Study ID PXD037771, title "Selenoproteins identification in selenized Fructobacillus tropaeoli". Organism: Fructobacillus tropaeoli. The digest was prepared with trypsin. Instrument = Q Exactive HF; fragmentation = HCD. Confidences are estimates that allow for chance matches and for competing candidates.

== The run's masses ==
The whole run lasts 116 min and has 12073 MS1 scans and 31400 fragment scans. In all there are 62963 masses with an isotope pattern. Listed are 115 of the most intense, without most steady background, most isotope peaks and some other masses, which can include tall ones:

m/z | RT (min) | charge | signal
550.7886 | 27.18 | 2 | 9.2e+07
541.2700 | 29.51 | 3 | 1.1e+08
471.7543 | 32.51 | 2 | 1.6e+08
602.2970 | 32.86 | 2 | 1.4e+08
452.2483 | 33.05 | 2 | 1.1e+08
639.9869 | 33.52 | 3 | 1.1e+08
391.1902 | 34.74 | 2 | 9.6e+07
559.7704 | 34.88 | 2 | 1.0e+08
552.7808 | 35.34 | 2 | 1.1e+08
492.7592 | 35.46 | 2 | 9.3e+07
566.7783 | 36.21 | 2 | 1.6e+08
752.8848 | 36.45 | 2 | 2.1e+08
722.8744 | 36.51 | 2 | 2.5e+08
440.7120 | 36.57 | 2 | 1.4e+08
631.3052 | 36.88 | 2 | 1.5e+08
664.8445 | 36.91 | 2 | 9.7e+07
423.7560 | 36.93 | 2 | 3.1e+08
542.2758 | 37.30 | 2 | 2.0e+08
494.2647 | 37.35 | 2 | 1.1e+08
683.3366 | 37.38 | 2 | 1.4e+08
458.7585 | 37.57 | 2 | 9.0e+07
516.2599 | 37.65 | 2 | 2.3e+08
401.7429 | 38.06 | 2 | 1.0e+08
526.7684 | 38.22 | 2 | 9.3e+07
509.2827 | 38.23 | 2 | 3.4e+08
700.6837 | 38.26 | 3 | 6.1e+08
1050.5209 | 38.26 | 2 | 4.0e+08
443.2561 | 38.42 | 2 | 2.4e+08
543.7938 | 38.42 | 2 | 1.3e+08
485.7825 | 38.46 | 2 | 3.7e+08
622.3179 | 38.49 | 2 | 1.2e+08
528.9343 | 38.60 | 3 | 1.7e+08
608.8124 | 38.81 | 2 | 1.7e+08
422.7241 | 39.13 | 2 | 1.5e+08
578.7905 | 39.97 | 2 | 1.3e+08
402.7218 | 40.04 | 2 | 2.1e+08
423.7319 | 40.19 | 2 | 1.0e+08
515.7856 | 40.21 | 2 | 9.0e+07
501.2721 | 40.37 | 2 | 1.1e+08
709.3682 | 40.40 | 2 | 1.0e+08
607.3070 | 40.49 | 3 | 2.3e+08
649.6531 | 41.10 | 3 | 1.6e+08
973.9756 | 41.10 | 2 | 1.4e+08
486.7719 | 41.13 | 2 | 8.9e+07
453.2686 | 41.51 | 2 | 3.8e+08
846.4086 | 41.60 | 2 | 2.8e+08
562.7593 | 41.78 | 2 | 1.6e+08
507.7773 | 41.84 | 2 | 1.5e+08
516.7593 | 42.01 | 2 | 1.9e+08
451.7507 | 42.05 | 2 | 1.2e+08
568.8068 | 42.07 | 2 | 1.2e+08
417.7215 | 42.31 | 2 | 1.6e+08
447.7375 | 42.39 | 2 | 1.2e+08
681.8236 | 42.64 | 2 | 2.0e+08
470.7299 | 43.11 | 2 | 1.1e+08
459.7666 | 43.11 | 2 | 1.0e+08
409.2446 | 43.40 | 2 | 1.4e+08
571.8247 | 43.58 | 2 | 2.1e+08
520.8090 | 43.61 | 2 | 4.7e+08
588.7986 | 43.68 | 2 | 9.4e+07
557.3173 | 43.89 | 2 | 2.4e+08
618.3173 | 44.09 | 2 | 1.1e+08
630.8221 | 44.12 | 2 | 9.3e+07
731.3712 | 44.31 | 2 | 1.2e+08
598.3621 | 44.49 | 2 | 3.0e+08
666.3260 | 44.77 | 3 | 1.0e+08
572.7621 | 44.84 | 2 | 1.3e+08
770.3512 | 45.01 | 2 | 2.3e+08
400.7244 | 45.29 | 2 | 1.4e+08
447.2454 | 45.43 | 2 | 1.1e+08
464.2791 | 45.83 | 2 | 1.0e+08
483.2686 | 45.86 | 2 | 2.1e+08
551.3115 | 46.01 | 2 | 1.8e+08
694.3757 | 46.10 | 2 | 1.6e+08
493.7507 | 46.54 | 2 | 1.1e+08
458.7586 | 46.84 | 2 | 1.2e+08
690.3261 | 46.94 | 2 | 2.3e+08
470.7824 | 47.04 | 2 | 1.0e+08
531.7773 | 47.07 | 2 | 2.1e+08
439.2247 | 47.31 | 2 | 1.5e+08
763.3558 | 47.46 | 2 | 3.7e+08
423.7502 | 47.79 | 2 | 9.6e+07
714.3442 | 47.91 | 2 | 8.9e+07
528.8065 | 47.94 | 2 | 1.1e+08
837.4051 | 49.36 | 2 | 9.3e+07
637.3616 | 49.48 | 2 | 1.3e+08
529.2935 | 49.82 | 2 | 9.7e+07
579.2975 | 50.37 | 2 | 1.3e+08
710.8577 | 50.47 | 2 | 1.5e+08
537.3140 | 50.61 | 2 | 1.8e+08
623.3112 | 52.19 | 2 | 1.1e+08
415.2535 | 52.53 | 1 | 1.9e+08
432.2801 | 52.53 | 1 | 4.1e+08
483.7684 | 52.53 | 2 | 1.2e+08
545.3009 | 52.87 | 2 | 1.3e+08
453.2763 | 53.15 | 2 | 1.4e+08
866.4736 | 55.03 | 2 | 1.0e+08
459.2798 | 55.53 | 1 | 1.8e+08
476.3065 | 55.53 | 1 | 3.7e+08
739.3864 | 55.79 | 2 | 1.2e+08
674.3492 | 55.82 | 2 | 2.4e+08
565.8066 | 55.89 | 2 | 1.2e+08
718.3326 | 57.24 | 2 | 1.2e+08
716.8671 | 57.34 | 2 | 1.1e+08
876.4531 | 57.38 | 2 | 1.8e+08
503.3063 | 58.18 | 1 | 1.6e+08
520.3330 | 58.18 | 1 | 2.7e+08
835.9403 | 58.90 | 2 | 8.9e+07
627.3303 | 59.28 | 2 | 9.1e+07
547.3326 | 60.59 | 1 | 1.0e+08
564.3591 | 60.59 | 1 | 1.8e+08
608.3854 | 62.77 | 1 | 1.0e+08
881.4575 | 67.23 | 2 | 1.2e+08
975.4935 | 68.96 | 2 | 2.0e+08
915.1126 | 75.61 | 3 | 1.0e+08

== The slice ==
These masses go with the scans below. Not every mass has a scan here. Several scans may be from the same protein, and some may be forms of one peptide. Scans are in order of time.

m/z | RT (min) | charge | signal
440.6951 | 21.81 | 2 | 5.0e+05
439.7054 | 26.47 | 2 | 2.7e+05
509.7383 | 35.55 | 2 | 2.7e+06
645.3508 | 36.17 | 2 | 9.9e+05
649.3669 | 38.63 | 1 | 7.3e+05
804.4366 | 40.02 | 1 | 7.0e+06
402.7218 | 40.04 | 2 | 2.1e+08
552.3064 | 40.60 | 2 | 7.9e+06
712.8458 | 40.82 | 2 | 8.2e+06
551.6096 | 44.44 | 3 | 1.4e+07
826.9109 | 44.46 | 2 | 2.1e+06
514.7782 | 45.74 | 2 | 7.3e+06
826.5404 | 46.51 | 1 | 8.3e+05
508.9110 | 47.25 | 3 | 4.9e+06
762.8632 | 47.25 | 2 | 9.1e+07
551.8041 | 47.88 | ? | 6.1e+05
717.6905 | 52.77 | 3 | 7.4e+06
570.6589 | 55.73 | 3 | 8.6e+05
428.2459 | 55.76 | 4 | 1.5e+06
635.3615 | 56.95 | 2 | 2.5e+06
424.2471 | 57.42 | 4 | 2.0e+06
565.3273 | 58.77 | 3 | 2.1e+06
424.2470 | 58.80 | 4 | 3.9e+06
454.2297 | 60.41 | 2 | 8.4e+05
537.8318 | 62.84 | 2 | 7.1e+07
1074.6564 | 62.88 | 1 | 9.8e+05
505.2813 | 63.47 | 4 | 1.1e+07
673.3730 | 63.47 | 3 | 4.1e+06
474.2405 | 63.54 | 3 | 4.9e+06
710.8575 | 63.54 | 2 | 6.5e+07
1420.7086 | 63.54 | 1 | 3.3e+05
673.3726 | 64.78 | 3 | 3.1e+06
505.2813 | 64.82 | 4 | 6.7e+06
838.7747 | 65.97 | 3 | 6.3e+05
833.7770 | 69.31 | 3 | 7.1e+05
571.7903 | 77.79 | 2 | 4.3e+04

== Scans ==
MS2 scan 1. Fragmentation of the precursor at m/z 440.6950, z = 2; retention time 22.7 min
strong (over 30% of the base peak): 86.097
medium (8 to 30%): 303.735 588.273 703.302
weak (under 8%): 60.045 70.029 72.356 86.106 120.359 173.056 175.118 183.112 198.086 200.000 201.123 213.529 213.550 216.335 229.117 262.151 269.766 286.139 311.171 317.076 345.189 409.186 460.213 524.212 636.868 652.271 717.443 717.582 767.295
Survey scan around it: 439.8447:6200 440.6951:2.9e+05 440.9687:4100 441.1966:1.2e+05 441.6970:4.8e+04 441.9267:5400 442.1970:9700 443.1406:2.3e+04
Plausible peptides:
* LN(+0.98)GADM(+15.99)SR (99%)
Protein: Small ribosomal subunit protein uS3 (rpsC, A0A3F3H220)
Assigned peaks: 175.118 y1 | 262.151 y2 | 409.186 y3 | 524.212 y4 | 652.271 y6 | 767.295 y7 | 229.117 b2 | 286.139 b3 | 345.189 y3-CH4SO | 460.213 y4-CH4SO | 588.273 y6-CH4SO | 703.302 y7-CH4SO | 201.123 a2 | 173.056 internal-N(+0.98)G | 60.045 imm(S) | 86.097 imm(L/I)

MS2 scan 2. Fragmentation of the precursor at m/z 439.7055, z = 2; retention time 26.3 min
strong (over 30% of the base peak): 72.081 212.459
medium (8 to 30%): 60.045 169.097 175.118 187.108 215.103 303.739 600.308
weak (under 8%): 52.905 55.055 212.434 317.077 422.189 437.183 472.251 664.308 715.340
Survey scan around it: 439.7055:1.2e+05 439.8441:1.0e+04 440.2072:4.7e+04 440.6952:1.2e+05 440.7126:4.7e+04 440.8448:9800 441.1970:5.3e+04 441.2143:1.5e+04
Plausible peptides: unidentified

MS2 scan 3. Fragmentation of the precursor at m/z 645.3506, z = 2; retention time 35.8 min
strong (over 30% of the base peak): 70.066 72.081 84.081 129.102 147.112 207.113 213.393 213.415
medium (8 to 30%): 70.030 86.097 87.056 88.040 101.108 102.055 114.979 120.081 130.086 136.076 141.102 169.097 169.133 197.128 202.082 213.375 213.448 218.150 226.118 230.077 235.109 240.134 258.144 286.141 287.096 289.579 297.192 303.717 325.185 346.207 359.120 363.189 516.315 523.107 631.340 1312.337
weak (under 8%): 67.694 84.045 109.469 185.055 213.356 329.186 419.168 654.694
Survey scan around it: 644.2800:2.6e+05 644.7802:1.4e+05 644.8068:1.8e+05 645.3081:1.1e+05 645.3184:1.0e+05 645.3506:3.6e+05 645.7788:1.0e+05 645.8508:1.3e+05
Plausible peptides: unknown

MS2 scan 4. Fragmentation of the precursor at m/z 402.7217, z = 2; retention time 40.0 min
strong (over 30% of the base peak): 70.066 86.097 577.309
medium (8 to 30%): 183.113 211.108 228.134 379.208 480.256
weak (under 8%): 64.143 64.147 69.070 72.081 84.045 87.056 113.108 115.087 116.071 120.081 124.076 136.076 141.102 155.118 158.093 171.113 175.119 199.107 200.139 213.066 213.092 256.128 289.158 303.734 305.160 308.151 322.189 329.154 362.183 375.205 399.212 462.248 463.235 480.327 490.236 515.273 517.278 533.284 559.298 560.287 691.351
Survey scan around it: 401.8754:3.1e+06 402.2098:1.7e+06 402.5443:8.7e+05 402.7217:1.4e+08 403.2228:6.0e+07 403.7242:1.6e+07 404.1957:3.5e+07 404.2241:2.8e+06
Plausible peptides:
* INPTGFR (99%)
Protein: Small ribosomal subunit protein uS3 (rpsC, A0A3F3H220)
Assigned peaks: 175.119 y1 | 322.189 y2 | 379.208 y3 | 480.256 y4 | 577.309 y5 | 289.158 y5 2+ | 691.351 y6 | 228.134 b2 | 158.093 y1-NH3 | 305.160 y2-NH3 | 362.183 y3-NH3 | 462.248 y4-H2O | 559.298 y5-H2O | 560.287 y5-NH3 | 211.108 b2-NH3 | 200.139 a2 | 171.113 internal-PT-CO | 199.107 internal-PT | 256.128 internal-PTG | 70.066 imm(P) | 86.097 imm(L/I) | 87.056 imm(N) | 120.081 imm(F)

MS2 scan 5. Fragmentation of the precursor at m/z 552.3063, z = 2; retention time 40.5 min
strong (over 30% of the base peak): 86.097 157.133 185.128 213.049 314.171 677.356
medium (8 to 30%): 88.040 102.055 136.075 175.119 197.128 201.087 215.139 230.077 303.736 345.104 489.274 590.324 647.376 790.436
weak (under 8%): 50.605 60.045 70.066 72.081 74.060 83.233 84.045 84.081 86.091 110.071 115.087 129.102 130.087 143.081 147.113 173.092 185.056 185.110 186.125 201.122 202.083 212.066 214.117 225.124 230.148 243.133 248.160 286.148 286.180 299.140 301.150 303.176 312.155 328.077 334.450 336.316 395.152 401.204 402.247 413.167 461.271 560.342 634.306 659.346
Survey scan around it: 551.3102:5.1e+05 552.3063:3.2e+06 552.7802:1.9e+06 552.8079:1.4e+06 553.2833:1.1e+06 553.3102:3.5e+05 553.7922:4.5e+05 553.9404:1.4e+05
Plausible peptides:
* LAEISTSVQR (99%)
Protein: General stress protein (FTRO_0012740, A0A3F3H0U3)
Assigned peaks: 175.119 y1 | 303.176 y2 | 402.247 y3 | 489.274 y4 | 590.324 y5 | 677.356 y6 | 790.436 y7 | 185.128 b2 | 314.171 b3 | 286.148 y2-NH3 | 659.346 y6-H2O | 157.133 a2 | 286.180 a3 | 173.092 internal-AE-CO | 201.087 internal-AE | 201.122 internal-IS | 215.139 internal-EI-CO | 225.124 internal-EI-H2O | 243.133 internal-EI | 401.204 internal-AEIS | 60.045 imm(S) | 72.081 imm(V) | 74.060 imm(T) | 84.045 imm(E-H2O) | 86.097 imm(L/I) | 102.055 imm(E)
Probably mixed in: DNDISVNVTK/2 at m/z 552.78, with 147.113 y1 | 230.077 b2 | 248.160 y2 | 345.104 b3 | 461.271 y4 | 560.342 y5 | 647.376 y6

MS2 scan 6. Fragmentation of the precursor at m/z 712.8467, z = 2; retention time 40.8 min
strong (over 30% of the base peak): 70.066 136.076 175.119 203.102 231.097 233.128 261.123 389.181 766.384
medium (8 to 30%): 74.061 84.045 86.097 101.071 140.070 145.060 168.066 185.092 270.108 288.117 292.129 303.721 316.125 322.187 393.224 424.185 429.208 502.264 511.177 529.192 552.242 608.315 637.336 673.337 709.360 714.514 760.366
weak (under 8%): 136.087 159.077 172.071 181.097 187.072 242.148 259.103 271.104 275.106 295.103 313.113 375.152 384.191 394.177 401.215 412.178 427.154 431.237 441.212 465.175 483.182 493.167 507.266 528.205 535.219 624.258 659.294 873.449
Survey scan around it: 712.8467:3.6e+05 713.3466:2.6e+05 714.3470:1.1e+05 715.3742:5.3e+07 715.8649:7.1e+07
Plausible peptides:
* TEGSGNIGTTNAFR (90%)
Protein: Glycerol-3-phosphate acyltransferase (plsY, A0A3F3GWH5)
Assigned peaks: 175.119 y1 | 322.187 y2 | 393.224 y3 | 507.266 y4 | 608.315 y5 | 709.360 y6 | 766.384 y7 | 231.097 b2 | 288.117 b3 | 375.152 b4 | 659.294 b7 | 431.237 y8-H2O 2+ | 270.108 b3-H2O | 528.205 b6-H2O | 529.192 b6-NH3 | 74.061 a1 | 203.102 a2 | 259.103 internal-SGN | 316.125 internal-GSGN | 84.045 imm(E-H2O) | 86.097 imm(L/I)

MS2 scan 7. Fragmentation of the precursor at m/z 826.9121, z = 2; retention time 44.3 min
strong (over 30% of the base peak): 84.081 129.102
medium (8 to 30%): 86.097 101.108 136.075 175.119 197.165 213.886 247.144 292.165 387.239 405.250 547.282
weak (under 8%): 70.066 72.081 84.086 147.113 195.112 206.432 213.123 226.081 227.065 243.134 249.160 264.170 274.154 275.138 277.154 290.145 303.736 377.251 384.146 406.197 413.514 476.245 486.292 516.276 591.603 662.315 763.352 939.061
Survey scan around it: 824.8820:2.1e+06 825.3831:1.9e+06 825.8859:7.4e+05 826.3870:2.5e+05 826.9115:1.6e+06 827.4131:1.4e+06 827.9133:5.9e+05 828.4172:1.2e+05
Plausible peptides:
* KYIEENLTDASVDR (99%)
Protein: Small ribosomal subunit protein uS3 (rpsC, A0A3F3H220)
Assigned peaks: 175.119 y1 | 290.145 y2 | 476.245 y4 | 547.282 y5 | 662.315 y6 | 763.352 y7 | 292.165 b2 | 405.250 b3 | 274.154 b2-H2O | 275.138 b2-NH3 | 387.239 b3-H2O | 516.276 b4-H2O | 101.108 a1 | 264.170 a2 | 377.251 a3 | 406.197 internal-YIE | 72.081 imm(V) | 84.081 imm(K-NH3) | 86.097 imm(L/I) | 136.075 imm(Y)

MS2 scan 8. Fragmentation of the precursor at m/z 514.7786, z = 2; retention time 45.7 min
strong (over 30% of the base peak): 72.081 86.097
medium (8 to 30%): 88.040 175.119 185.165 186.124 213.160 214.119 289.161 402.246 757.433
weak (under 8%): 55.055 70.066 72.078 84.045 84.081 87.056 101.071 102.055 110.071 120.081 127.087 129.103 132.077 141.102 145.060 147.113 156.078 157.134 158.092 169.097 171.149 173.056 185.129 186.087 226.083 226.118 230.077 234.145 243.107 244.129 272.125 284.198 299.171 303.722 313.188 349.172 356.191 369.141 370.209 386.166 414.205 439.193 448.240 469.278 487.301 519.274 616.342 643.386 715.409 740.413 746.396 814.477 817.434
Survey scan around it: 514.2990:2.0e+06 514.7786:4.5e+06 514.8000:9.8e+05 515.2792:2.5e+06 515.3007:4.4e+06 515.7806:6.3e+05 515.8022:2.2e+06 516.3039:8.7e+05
Plausible peptides:
* DGVNQILNR (99%)
Protein: General stress protein (FTRO_0012740, A0A3F3H0U3)
Assigned peaks: 175.119 y1 | 289.161 y2 | 402.246 y3 | 643.386 y5 | 757.433 y6 | 173.056 b2 | 272.125 b3 | 386.166 b4 | 158.092 y1-NH3 | 740.413 y6-NH3 | 369.141 b4-NH3 | 88.040 a1 | 145.060 a2 | 244.129 a3 | 243.107 internal-NQ | 356.191 internal-NQI | 469.278 internal-NQIL | 72.081 imm(V) | 84.045 imm(Q-NH3) | 86.097 imm(L/I) | 87.056 imm(N) | 101.071 imm(Q)
Probably mixed in: NVVVEAIQR/2 at m/z 514.30, with 214.119 b2 | 313.188 b3 | 487.301 y4 | 616.342 y5 | 715.409 y6 | 814.477 y7

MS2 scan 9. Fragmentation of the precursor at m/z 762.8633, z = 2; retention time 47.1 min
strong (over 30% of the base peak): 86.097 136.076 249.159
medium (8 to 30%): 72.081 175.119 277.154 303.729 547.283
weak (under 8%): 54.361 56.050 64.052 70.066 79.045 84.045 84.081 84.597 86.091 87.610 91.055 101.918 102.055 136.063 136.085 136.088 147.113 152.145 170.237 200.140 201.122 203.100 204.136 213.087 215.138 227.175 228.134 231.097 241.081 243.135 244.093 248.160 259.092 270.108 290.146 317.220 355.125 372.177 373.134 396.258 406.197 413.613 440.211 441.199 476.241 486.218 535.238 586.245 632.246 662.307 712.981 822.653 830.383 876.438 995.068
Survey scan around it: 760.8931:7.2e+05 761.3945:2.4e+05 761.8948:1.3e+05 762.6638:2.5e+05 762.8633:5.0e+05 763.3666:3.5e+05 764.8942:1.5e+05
Relative to scan 7, the neutral mass is about 128.10 Da lighter. Recurring here: that scan's y1, y2, y4, y5 and y6. Moved by the same mass: scan 7's b3 to 277.154 (b2 here).
Plausible peptides:
* YIEENLTDASVDR (99%)
Protein: Small ribosomal subunit protein uS3 (rpsC, A0A3F3H220)
Assigned peaks: 175.119 y1 | 290.146 y2 | 476.241 y4 | 547.283 y5 | 662.307 y6 | 876.438 y8 | 277.154 b2 | 406.197 b3 | 535.238 b4 | 249.159 a2 | 200.140 internal-NL-CO | 215.138 internal-LT | 228.134 internal-NL | 231.097 internal-EE-CO | 241.081 internal-EE-H2O | 243.135 internal-IE | 244.093 internal-EN | 259.092 internal-EE | 355.125 internal-EEN-H2O | 372.177 internal-IEE | 373.134 internal-EEN | 486.218 internal-IEEN | 72.081 imm(V) | 84.045 imm(E-H2O) | 86.097 imm(L/I) | 102.055 imm(E) | 136.076 imm(Y)

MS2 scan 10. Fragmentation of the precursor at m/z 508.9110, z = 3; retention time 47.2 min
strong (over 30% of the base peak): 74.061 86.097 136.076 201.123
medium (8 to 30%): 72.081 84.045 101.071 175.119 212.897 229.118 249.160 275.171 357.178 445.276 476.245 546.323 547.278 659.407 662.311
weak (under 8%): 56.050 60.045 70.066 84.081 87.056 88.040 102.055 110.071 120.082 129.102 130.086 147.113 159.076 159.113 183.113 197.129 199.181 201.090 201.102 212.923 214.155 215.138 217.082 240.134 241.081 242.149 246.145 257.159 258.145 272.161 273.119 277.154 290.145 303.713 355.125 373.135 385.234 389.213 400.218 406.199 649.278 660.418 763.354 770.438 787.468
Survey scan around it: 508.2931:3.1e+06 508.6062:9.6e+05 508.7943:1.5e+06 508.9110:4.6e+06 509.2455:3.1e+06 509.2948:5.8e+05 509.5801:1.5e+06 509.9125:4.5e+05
Same neutral mass as scan 9, in a different charge state and at about the same time. Recurring here: scan 9's b2, b3, y1, y2, y4, y5 and y6.
Plausible peptides:
* YIEENLTDASVDR (99%)
Protein: Small ribosomal subunit protein uS3 (rpsC, A0A3F3H220)
Assigned peaks: 175.119 y1 | 290.145 y2 | 389.213 y3 | 476.245 y4 | 547.278 y5 | 662.311 y6 | 763.354 y7 | 277.154 b2 | 406.199 b3 | 649.278 b5 | 273.119 y2-NH3 | 249.160 a2 | 159.076 internal-AS | 197.129 internal-LT-H2O | 215.138 internal-LT | 217.082 internal-TD | 240.134 internal-ASV-H2O | 258.145 internal-ASV | 355.125 internal-EEN-H2O | 357.178 internal-ENL | 373.135 internal-EEN | 60.045 imm(S) | 72.081 imm(V) | 74.061 imm(T) | 84.045 imm(E-H2O) | 86.097 imm(L/I) | 87.056 imm(N) | 88.040 imm(D) | 102.055 imm(E) | 136.076 imm(Y)

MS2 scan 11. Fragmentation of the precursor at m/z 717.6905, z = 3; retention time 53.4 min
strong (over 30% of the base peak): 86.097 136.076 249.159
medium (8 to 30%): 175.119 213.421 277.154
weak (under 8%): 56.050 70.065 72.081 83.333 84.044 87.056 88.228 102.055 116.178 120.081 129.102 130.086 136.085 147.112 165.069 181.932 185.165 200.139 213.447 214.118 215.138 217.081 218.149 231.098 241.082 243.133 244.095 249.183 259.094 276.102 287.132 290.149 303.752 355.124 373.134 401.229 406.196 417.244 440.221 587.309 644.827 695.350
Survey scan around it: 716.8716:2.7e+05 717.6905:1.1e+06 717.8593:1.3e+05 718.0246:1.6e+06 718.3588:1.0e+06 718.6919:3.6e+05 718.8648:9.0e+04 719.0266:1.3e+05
Against scan 9, this peptide measures about 626.34 Da heavier. The peaks in common include scan 9's b2, b3 and y1.
Plausible peptides:
* YIEENLTDASVDRVEIER (90%)
Protein: Small ribosomal subunit protein uS3 (rpsC, A0A3F3H220)
Assigned peaks: 175.119 y1 | 417.244 y3 | 401.229 y6 2+ | 587.309 y10 2+ | 644.827 y11 2+ | 695.350 y12 2+ | 277.154 b2 | 406.196 b3 | 287.132 y2-NH3 | 249.159 a2 | 215.138 internal-LT | 217.081 internal-TD | 231.098 internal-EE-CO | 241.082 internal-EE-H2O | 243.133 internal-IE | 259.094 internal-EE | 355.124 internal-EEN-H2O | 373.134 internal-EEN | 72.081 imm(V) | 84.044 imm(E-H2O) | 86.097 imm(L/I) | 87.056 imm(N) | 102.055 imm(E) | 136.076 imm(Y)

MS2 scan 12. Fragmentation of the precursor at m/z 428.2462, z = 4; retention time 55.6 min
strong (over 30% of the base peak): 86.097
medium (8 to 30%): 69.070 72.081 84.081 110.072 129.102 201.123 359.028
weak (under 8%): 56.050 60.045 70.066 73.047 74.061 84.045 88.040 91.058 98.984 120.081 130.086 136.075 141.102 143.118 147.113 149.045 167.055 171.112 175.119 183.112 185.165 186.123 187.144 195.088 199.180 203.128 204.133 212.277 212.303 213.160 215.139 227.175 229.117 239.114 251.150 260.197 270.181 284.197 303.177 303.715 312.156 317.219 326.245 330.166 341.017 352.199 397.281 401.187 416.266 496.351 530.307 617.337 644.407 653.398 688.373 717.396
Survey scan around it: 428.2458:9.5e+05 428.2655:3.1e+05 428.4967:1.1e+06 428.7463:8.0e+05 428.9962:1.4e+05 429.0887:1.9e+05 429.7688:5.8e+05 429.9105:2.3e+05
Plausible peptides:
* IDLTLHTAKPGM(+15.99)VIGK (90%)
Protein: Small ribosomal subunit protein uS3 (rpsC, A0A3F3H220)
Assigned peaks: 147.113 y1 | 74.061 y1 2+ | 204.133 y2 | 317.219 y3 | 717.396 y7 | 229.117 b2 | 129.102 y1-H2O | 130.086 y1-NH3 | 186.123 y2-H2O | 653.398 y7-CH4SO | 688.373 b13-H2O 2+ | 201.123 a2 | 143.118 internal-IG-CO | 171.112 internal-IG | 185.165 internal-VI-CO | 187.144 internal-LT-CO | 213.160 internal-VI | 215.139 internal-LT | 239.114 internal-HT | 251.150 internal-LH | 270.181 internal-VIG | 312.156 internal-DLT-H2O | 330.166 internal-DLT | 352.199 internal-TLH | 401.187 internal-PGM(+15.99)V | 70.066 imm(P) | 72.081 imm(V) | 84.081 imm(K-NH3) | 86.097 imm(L/I) | 88.040 imm(D) | 110.072 imm(H)

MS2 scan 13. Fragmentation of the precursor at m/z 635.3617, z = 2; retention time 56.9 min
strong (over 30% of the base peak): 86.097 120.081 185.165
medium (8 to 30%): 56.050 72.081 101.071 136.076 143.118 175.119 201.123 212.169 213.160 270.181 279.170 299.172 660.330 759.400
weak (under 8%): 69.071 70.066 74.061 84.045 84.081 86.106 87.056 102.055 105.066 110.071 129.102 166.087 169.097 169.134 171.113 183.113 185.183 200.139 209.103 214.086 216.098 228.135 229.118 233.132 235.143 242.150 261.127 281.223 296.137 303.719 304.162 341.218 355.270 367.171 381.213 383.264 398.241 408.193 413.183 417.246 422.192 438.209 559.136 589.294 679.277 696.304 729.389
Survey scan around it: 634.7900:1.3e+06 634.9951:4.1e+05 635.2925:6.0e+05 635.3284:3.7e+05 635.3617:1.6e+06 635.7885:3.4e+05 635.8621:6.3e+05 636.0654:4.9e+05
Plausible peptides:
* LVGLQVAGDLER (99%)
Protein: Small ribosomal subunit protein uS3 (rpsC, A0A3F3H220)
Assigned peaks: 175.119 y1 | 304.162 y2 | 417.246 y3 | 589.294 y5 | 660.330 y6 | 759.400 y7 | 213.160 b2 | 270.181 b3 | 383.264 b4 | 185.165 a2 | 355.270 a4 | 143.118 internal-GL-CO | 171.113 internal-GL | 200.139 internal-QV-CO | 201.123 internal-DL-CO | 228.135 internal-QV | 229.118 internal-DL | 242.150 internal-LQ | 299.172 internal-GLQ | 341.218 internal-LQV | 398.241 internal-VGLQ | 72.081 imm(V) | 84.045 imm(E-H2O) | 86.097 imm(L/I) | 101.071 imm(Q) | 102.055 imm(E)

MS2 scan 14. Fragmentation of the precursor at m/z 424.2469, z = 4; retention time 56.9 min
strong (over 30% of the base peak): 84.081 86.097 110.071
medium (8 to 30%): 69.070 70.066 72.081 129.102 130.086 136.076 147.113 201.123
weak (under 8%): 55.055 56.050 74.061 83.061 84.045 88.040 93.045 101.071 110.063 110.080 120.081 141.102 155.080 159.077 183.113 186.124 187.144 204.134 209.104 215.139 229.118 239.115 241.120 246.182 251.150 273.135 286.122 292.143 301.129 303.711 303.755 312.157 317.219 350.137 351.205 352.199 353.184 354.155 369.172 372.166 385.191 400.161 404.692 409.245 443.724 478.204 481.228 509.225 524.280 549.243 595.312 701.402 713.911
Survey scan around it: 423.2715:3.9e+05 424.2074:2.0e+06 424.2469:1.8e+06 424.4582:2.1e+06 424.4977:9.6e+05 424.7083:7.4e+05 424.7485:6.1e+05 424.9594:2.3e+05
Compared with scan 12, this peptide measures about 16.00 Da lighter. The peaks in common include that scan's b2, y1, y1 2+, y2 and y3. Moved by the same mass: scan 12's y7 to 701.402.
Plausible peptides:
* IDLTLHTAKPGMVIGK (90%)
Protein: Small ribosomal subunit protein uS3 (rpsC, A0A3F3H220)
Assigned peaks: 147.113 y1 | 74.061 y1 2+ | 204.134 y2 | 317.219 y3 | 701.402 y7 | 351.205 y7 2+ | 229.118 b2 | 129.102 y1-H2O | 130.086 y1-NH3 | 186.124 y2-H2O | 201.123 a2 | 155.080 internal-PG | 187.144 internal-LT-CO | 215.139 internal-LT | 239.115 internal-HT | 251.150 internal-LH | 286.122 internal-PGM | 352.199 internal-TLH | 385.191 internal-PGMV | 70.066 imm(P) | 72.081 imm(V) | 84.081 imm(K-NH3) | 86.097 imm(L/I) | 88.040 imm(D) | 110.071 imm(H)
Probably mixed in: HYAHIDAPGHADYVK/4 at m/z 424.21, with 246.182 y2 | 301.129 b2 | 372.166 b3 | 409.245 y3 | 509.225 b4 | 595.312 y5

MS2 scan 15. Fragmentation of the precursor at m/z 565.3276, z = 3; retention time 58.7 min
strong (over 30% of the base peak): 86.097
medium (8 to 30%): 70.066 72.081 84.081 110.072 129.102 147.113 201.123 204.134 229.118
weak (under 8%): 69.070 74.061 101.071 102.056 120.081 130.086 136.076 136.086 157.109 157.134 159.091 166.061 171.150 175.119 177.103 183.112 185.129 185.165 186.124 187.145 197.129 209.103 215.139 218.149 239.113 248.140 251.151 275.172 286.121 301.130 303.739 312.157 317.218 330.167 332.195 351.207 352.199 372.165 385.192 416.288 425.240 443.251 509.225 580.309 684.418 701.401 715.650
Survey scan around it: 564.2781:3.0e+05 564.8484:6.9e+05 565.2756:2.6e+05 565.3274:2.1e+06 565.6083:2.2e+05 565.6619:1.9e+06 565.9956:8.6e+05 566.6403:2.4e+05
The same neutral mass as scan 14, at another charge, but 2 min later. The peaks in common include that scan's b2, y1, y1 2+, y2, y3, y7 and y7 2+.
Plausible peptides:
* IDLTLHTAKPGMVIGK (90%)
Protein: Small ribosomal subunit protein uS3 (rpsC, A0A3F3H220)
Assigned peaks: 147.113 y1 | 74.061 y1 2+ | 204.134 y2 | 317.218 y3 | 416.288 y4 | 701.401 y7 | 351.207 y7 2+ | 229.118 b2 | 443.251 b4 | 129.102 y1-H2O | 130.086 y1-NH3 | 186.124 y2-H2O | 425.240 b4-H2O | 201.123 a2 | 187.145 internal-LT-CO | 197.129 internal-LT-H2O | 215.139 internal-LT | 239.113 internal-HT | 251.151 internal-LH | 286.121 internal-PGM | 312.157 internal-DLT-H2O | 330.167 internal-DLT | 352.199 internal-TLH | 385.192 internal-PGMV | 70.066 imm(P) | 72.081 imm(V) | 84.081 imm(K-NH3) | 86.097 imm(L/I) | 110.072 imm(H)

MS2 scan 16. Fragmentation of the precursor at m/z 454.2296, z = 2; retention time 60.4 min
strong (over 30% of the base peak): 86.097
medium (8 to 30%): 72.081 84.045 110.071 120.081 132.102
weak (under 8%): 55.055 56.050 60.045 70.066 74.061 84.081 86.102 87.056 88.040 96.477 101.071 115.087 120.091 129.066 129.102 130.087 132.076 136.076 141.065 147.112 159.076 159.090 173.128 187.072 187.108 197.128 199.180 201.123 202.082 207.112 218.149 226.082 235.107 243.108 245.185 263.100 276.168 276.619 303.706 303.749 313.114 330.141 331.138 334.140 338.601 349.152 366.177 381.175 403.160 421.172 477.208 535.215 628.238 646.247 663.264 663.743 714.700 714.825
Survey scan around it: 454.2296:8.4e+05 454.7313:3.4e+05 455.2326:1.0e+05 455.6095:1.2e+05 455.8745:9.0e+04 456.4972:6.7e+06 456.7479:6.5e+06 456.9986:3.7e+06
Plausible peptides:
* ADFSNQLL (98%)
Protein: Small ribosomal subunit protein uS3 (rpsC, A0A3F3H220)
Assigned peaks: 132.102 y1 | 245.185 y2 | 187.072 b2 | 334.140 b3 | 421.172 b4 | 535.215 b5 | 403.160 b4-H2O | 646.247 b6-NH3 | 159.076 a2 | 202.082 internal-SN | 207.112 internal-FS-CO | 235.107 internal-FS | 243.108 internal-NQ | 330.141 internal-SNQ | 331.138 internal-FSN-H2O | 349.152 internal-FSN | 477.208 internal-FSNQ | 60.045 imm(S) | 84.045 imm(Q-NH3) | 86.097 imm(L/I) | 87.056 imm(N) | 88.040 imm(D) | 101.071 imm(Q) | 120.081 imm(F)

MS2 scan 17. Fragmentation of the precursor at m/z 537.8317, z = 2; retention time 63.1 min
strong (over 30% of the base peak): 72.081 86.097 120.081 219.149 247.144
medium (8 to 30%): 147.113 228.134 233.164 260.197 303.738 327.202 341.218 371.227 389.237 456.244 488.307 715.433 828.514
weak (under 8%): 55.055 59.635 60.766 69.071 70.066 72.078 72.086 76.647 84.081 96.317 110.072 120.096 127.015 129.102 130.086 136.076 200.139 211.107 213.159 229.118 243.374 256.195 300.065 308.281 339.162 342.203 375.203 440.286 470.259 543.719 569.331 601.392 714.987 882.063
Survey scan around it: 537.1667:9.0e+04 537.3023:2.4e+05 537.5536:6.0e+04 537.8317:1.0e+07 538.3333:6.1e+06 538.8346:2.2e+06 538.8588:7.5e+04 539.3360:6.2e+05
Plausible peptides:
* VFINIVEIK (99%)
Protein: Small ribosomal subunit protein uS3 (rpsC, A0A3F3H220)
Assigned peaks: 147.113 y1 | 260.197 y2 | 389.237 y3 | 488.307 y4 | 601.392 y5 | 715.433 y6 | 828.514 y7 | 247.144 b2 | 129.102 y1-H2O | 130.086 y1-NH3 | 371.227 y3-H2O | 219.149 a2 | 200.139 internal-IN-CO | 211.107 internal-VE-H2O | 213.159 internal-IV | 228.134 internal-IN | 229.118 internal-VE | 327.202 internal-NIV | 341.218 internal-INI | 342.203 internal-IVE | 375.203 internal-FIN | 440.286 internal-INIV | 456.244 internal-NIVE | 72.081 imm(V) | 84.081 imm(K-NH3) | 86.097 imm(L/I) | 120.081 imm(F)

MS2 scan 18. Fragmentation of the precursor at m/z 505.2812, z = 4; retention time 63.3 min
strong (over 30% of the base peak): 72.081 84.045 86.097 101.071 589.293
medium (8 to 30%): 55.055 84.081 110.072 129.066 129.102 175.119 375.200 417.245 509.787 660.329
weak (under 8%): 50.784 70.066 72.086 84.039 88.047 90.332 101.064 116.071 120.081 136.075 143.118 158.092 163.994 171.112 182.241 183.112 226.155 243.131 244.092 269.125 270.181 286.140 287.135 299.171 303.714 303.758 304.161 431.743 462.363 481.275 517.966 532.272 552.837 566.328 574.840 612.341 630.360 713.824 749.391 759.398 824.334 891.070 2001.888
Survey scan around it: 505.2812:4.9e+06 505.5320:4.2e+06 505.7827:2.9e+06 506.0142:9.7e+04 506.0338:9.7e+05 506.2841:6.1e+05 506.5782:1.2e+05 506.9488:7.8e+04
Against scan 13, this peptide measures about 748.39 Da heavier. Recurring here: scan 13's y1, y2, y3, y5, y6 and y7.
Plausible peptides:
* KPDLSAHLVGLQVAGDLER (99%)
Protein: Small ribosomal subunit protein uS3 (rpsC, A0A3F3H220)
Assigned peaks: 175.119 y1 | 304.161 y2 | 417.245 y3 | 532.272 y4 | 589.293 y5 | 660.329 y6 | 759.398 y7 | 226.155 b2 | 749.391 b7 | 375.200 b7 2+ | 431.743 b8 2+ | 481.275 b9 2+ | 509.787 b10 2+ | 566.328 b11 2+ | 630.360 b12 2+ | 158.092 y1-NH3 | 287.135 y2-NH3 | 129.066 internal-AG | 143.118 internal-GL-CO | 171.112 internal-GL | 243.131 internal-LE | 244.092 internal-AGD | 270.181 internal-LVG | 286.140 internal-GDL | 299.171 internal-GLQ | 70.066 imm(P) | 72.081 imm(V) | 84.045 imm(E-H2O) | 84.081 imm(K-NH3) | 86.097 imm(L/I) | 101.071 imm(Q) | 110.072 imm(H)

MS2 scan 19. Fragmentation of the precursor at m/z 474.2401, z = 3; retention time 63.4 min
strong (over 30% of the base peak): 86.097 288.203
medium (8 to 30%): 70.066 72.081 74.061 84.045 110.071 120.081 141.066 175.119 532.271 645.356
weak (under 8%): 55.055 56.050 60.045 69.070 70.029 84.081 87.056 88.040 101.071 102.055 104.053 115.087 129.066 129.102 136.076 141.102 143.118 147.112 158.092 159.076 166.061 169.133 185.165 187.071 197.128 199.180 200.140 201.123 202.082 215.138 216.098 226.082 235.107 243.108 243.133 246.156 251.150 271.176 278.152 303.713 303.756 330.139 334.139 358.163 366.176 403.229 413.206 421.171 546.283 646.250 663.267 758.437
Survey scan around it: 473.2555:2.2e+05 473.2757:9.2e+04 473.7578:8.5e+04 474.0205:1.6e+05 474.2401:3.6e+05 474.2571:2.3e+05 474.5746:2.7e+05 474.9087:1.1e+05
Relative to scan 16, the neutral mass is about 513.25 Da heavier. Shared peaks include that scan's b2, b3 and b4. Moved by the same mass: scan 16's y1 to 645.356 (y5 here), y2 to 758.437 (y6 here).
Plausible peptides:
* ADFSNQLLEDLR (99%)
Protein: Small ribosomal subunit protein uS3 (rpsC, A0A3F3H220)
Assigned peaks: 175.119 y1 | 288.203 y2 | 403.229 y3 | 532.271 y4 | 645.356 y5 | 758.437 y6 | 187.071 b2 | 334.139 b3 | 421.171 b4 | 663.267 b6 | 158.092 y1-NH3 | 271.176 y2-NH3 | 646.250 b6-NH3 | 159.076 a2 | 202.082 internal-SN | 215.138 internal-LE-CO | 235.107 internal-FS | 243.108 internal-NQ | 243.133 internal-LE | 330.139 internal-SNQ | 358.163 internal-LED | 60.045 imm(S) | 84.045 imm(E-H2O) | 86.097 imm(L/I) | 87.056 imm(N) | 88.040 imm(D) | 101.071 imm(Q) | 102.055 imm(E) | 120.081 imm(F)

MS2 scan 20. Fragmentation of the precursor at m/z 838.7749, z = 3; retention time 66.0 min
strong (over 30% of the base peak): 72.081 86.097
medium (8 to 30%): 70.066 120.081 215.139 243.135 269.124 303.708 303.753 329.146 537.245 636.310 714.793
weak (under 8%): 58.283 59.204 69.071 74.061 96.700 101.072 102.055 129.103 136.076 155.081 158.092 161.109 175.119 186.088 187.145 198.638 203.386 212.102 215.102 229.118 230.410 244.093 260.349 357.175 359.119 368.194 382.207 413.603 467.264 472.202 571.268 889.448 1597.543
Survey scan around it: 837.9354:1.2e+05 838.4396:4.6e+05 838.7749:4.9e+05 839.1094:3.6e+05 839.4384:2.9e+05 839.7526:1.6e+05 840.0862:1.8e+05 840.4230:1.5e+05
Plausible peptides:
* IENDVIASVVGGATIANPGVVGM(+15.99)ASR as its M+1 isotope (90%)
Protein: General stress protein (FTRO_0012740, A0A3F3H0U3)
Assigned peaks: 175.119 y1 | 537.245 y5 | 269.124 y5 2+ | 636.310 y6 | 368.194 y7 2+ | 889.448 y9 | 243.135 b2 | 357.175 b3 | 472.202 b4 | 571.268 b5 | 158.092 y1-NH3 | 215.139 a2 | 155.081 internal-PG | 186.088 internal-AN | 212.102 internal-NP | 215.102 internal-DV | 244.093 internal-EN | 329.146 internal-NDV | 359.119 internal-END | 70.066 imm(P) | 72.081 imm(V) | 74.061 imm(T) | 86.097 imm(L/I) | 102.055 imm(E)

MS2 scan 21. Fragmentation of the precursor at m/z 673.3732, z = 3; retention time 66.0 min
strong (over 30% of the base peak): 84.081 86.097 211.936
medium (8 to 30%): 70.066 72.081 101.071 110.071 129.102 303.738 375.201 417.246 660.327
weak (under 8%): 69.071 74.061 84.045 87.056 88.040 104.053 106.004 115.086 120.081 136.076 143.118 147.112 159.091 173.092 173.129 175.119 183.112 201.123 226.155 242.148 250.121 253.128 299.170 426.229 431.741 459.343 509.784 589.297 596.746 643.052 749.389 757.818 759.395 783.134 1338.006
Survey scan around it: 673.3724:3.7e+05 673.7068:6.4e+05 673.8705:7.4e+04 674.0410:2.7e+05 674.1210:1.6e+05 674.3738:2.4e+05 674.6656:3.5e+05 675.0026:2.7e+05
The same neutral mass as scan 18, in a different charge state, but 3 min later. Shared peaks include scan 18's b7 2+, b8 2+, b10 2+, y1, y3, y5, y6 and y7.
Plausible peptides:
* KPDLSAHLVGLQVAGDLER (99%)
Protein: Small ribosomal subunit protein uS3 (rpsC, A0A3F3H220)
Assigned peaks: 175.119 y1 | 417.246 y3 | 589.297 y5 | 660.327 y6 | 759.395 y7 | 226.155 b2 | 749.389 b7 | 375.201 b7 2+ | 431.741 b8 2+ | 509.784 b10 2+ | 173.129 internal-LS-CO | 183.112 internal-LS-H2O | 201.123 internal-LS | 242.148 internal-LQ | 299.170 internal-GLQ | 70.066 imm(P) | 72.081 imm(V) | 84.045 imm(E-H2O) | 84.081 imm(K-NH3) | 86.097 imm(L/I) | 88.040 imm(D) | 101.071 imm(Q) | 110.071 imm(H)

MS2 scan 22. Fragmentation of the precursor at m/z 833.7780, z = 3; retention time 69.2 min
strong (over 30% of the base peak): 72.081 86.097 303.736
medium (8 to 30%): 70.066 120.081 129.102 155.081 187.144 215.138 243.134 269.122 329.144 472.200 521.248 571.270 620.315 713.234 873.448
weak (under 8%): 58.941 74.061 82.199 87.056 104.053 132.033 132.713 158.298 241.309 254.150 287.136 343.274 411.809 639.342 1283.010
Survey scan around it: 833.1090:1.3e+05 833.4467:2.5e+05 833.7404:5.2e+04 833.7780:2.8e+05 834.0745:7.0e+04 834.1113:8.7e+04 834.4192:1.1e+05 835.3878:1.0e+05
Plausible peptides:
* IENDVIASVVGGATIANPGVVGMASR as its M+2 isotope (60%)
Protein: General stress protein (FTRO_0012740, A0A3F3H0U3), if the peptide is right
Assigned peaks: 521.248 y5 | 620.315 y6 | 873.448 y9 | 243.134 b2 | 472.200 b4 | 571.270 b5 | 215.138 a2 | 155.081 internal-PG | 254.150 internal-PGV | 269.122 internal-NPG | 287.136 internal-GGAT | 329.144 internal-NDV | 70.066 imm(P) | 72.081 imm(V) | 74.061 imm(T) | 86.097 imm(L/I) | 87.056 imm(N) | 104.053 imm(M)

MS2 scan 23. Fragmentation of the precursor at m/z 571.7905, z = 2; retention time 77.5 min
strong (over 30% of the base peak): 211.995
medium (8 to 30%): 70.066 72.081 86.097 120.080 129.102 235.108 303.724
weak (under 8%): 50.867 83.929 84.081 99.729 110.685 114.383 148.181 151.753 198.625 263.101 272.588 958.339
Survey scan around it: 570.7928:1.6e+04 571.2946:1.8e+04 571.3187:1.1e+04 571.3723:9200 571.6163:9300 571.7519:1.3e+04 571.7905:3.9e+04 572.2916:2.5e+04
Plausible peptides: none found

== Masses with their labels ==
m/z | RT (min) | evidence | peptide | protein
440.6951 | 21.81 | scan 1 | LN(+0.98)GADM(+15.99)SR | rpsC
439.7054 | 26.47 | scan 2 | not assigned | -
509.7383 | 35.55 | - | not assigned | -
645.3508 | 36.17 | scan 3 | not assigned | -
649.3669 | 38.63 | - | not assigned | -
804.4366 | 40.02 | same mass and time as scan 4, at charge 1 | INPTGFR | rpsC
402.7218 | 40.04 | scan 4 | INPTGFR | rpsC
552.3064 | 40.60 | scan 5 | LAEISTSVQR | General stress protein (A0A3F3H0U3)
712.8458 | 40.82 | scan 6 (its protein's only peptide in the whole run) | TEGSGNIGTTNAFR | plsY (rests on one peptide)
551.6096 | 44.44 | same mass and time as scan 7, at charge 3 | KYIEENLTDASVDR | rpsC
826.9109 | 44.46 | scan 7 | KYIEENLTDASVDR | rpsC
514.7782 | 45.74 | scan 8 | DGVNQILNR | General stress protein (A0A3F3H0U3)
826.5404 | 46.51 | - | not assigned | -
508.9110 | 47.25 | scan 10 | YIEENLTDASVDR | rpsC
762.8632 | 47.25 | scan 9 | YIEENLTDASVDR | rpsC
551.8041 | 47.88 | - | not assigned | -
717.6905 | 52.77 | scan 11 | YIEENLTDASVDRVEIER | rpsC
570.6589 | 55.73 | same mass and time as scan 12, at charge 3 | IDLTLHTAKPGM(+15.99)VIGK | rpsC
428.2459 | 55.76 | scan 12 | IDLTLHTAKPGM(+15.99)VIGK | rpsC
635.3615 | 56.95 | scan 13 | LVGLQVAGDLER | rpsC
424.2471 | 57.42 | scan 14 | IDLTLHTAKPGMVIGK | rpsC
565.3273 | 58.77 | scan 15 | IDLTLHTAKPGMVIGK | rpsC
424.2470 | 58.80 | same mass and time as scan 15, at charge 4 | IDLTLHTAKPGMVIGK | rpsC
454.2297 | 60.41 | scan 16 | ADFSNQLL | rpsC
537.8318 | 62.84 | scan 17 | VFINIVEIK | rpsC
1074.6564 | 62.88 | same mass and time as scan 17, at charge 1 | VFINIVEIK | rpsC
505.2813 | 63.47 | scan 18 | KPDLSAHLVGLQVAGDLER | rpsC
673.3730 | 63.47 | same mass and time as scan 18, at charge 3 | KPDLSAHLVGLQVAGDLER | rpsC
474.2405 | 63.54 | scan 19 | ADFSNQLLEDLR | rpsC
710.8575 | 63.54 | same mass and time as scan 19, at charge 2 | ADFSNQLLEDLR | rpsC
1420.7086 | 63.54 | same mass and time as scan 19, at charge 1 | ADFSNQLLEDLR | rpsC
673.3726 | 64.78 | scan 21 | KPDLSAHLVGLQVAGDLER | rpsC
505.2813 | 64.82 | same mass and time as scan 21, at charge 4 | KPDLSAHLVGLQVAGDLER | rpsC
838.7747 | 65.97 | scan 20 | IENDVIASVVGGATIANPGVVGM(+15.99)ASR as its M+1 isotope | General stress protein (A0A3F3H0U3)
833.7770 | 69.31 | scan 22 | IENDVIASVVGGATIANPGVVGMASR as its M+2 isotope (uncertain) | General stress protein (A0A3F3H0U3), if the peptide is right
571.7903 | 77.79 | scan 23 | not assigned | -

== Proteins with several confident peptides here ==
- Scans 1, 4, 7, 9, 10, 11, 12, 13, 14, 15, 16, 17, 18, 19 and 21: 11 peptides of Small ribosomal subunit protein uS3 (rpsC, A0A3F3H220). These scans cover residues 5-11, 27-38, 41-59, 65-80, 107-134 and 165-172 of its 222 residues.
- Scans 5, 8 and 20: 3 peptides of General stress protein (FTRO_0012740, A0A3F3H0U3). These scans cover residues 23-48, 53-61 and 91-100 of its 128 residues. Scan 22 may belong here too.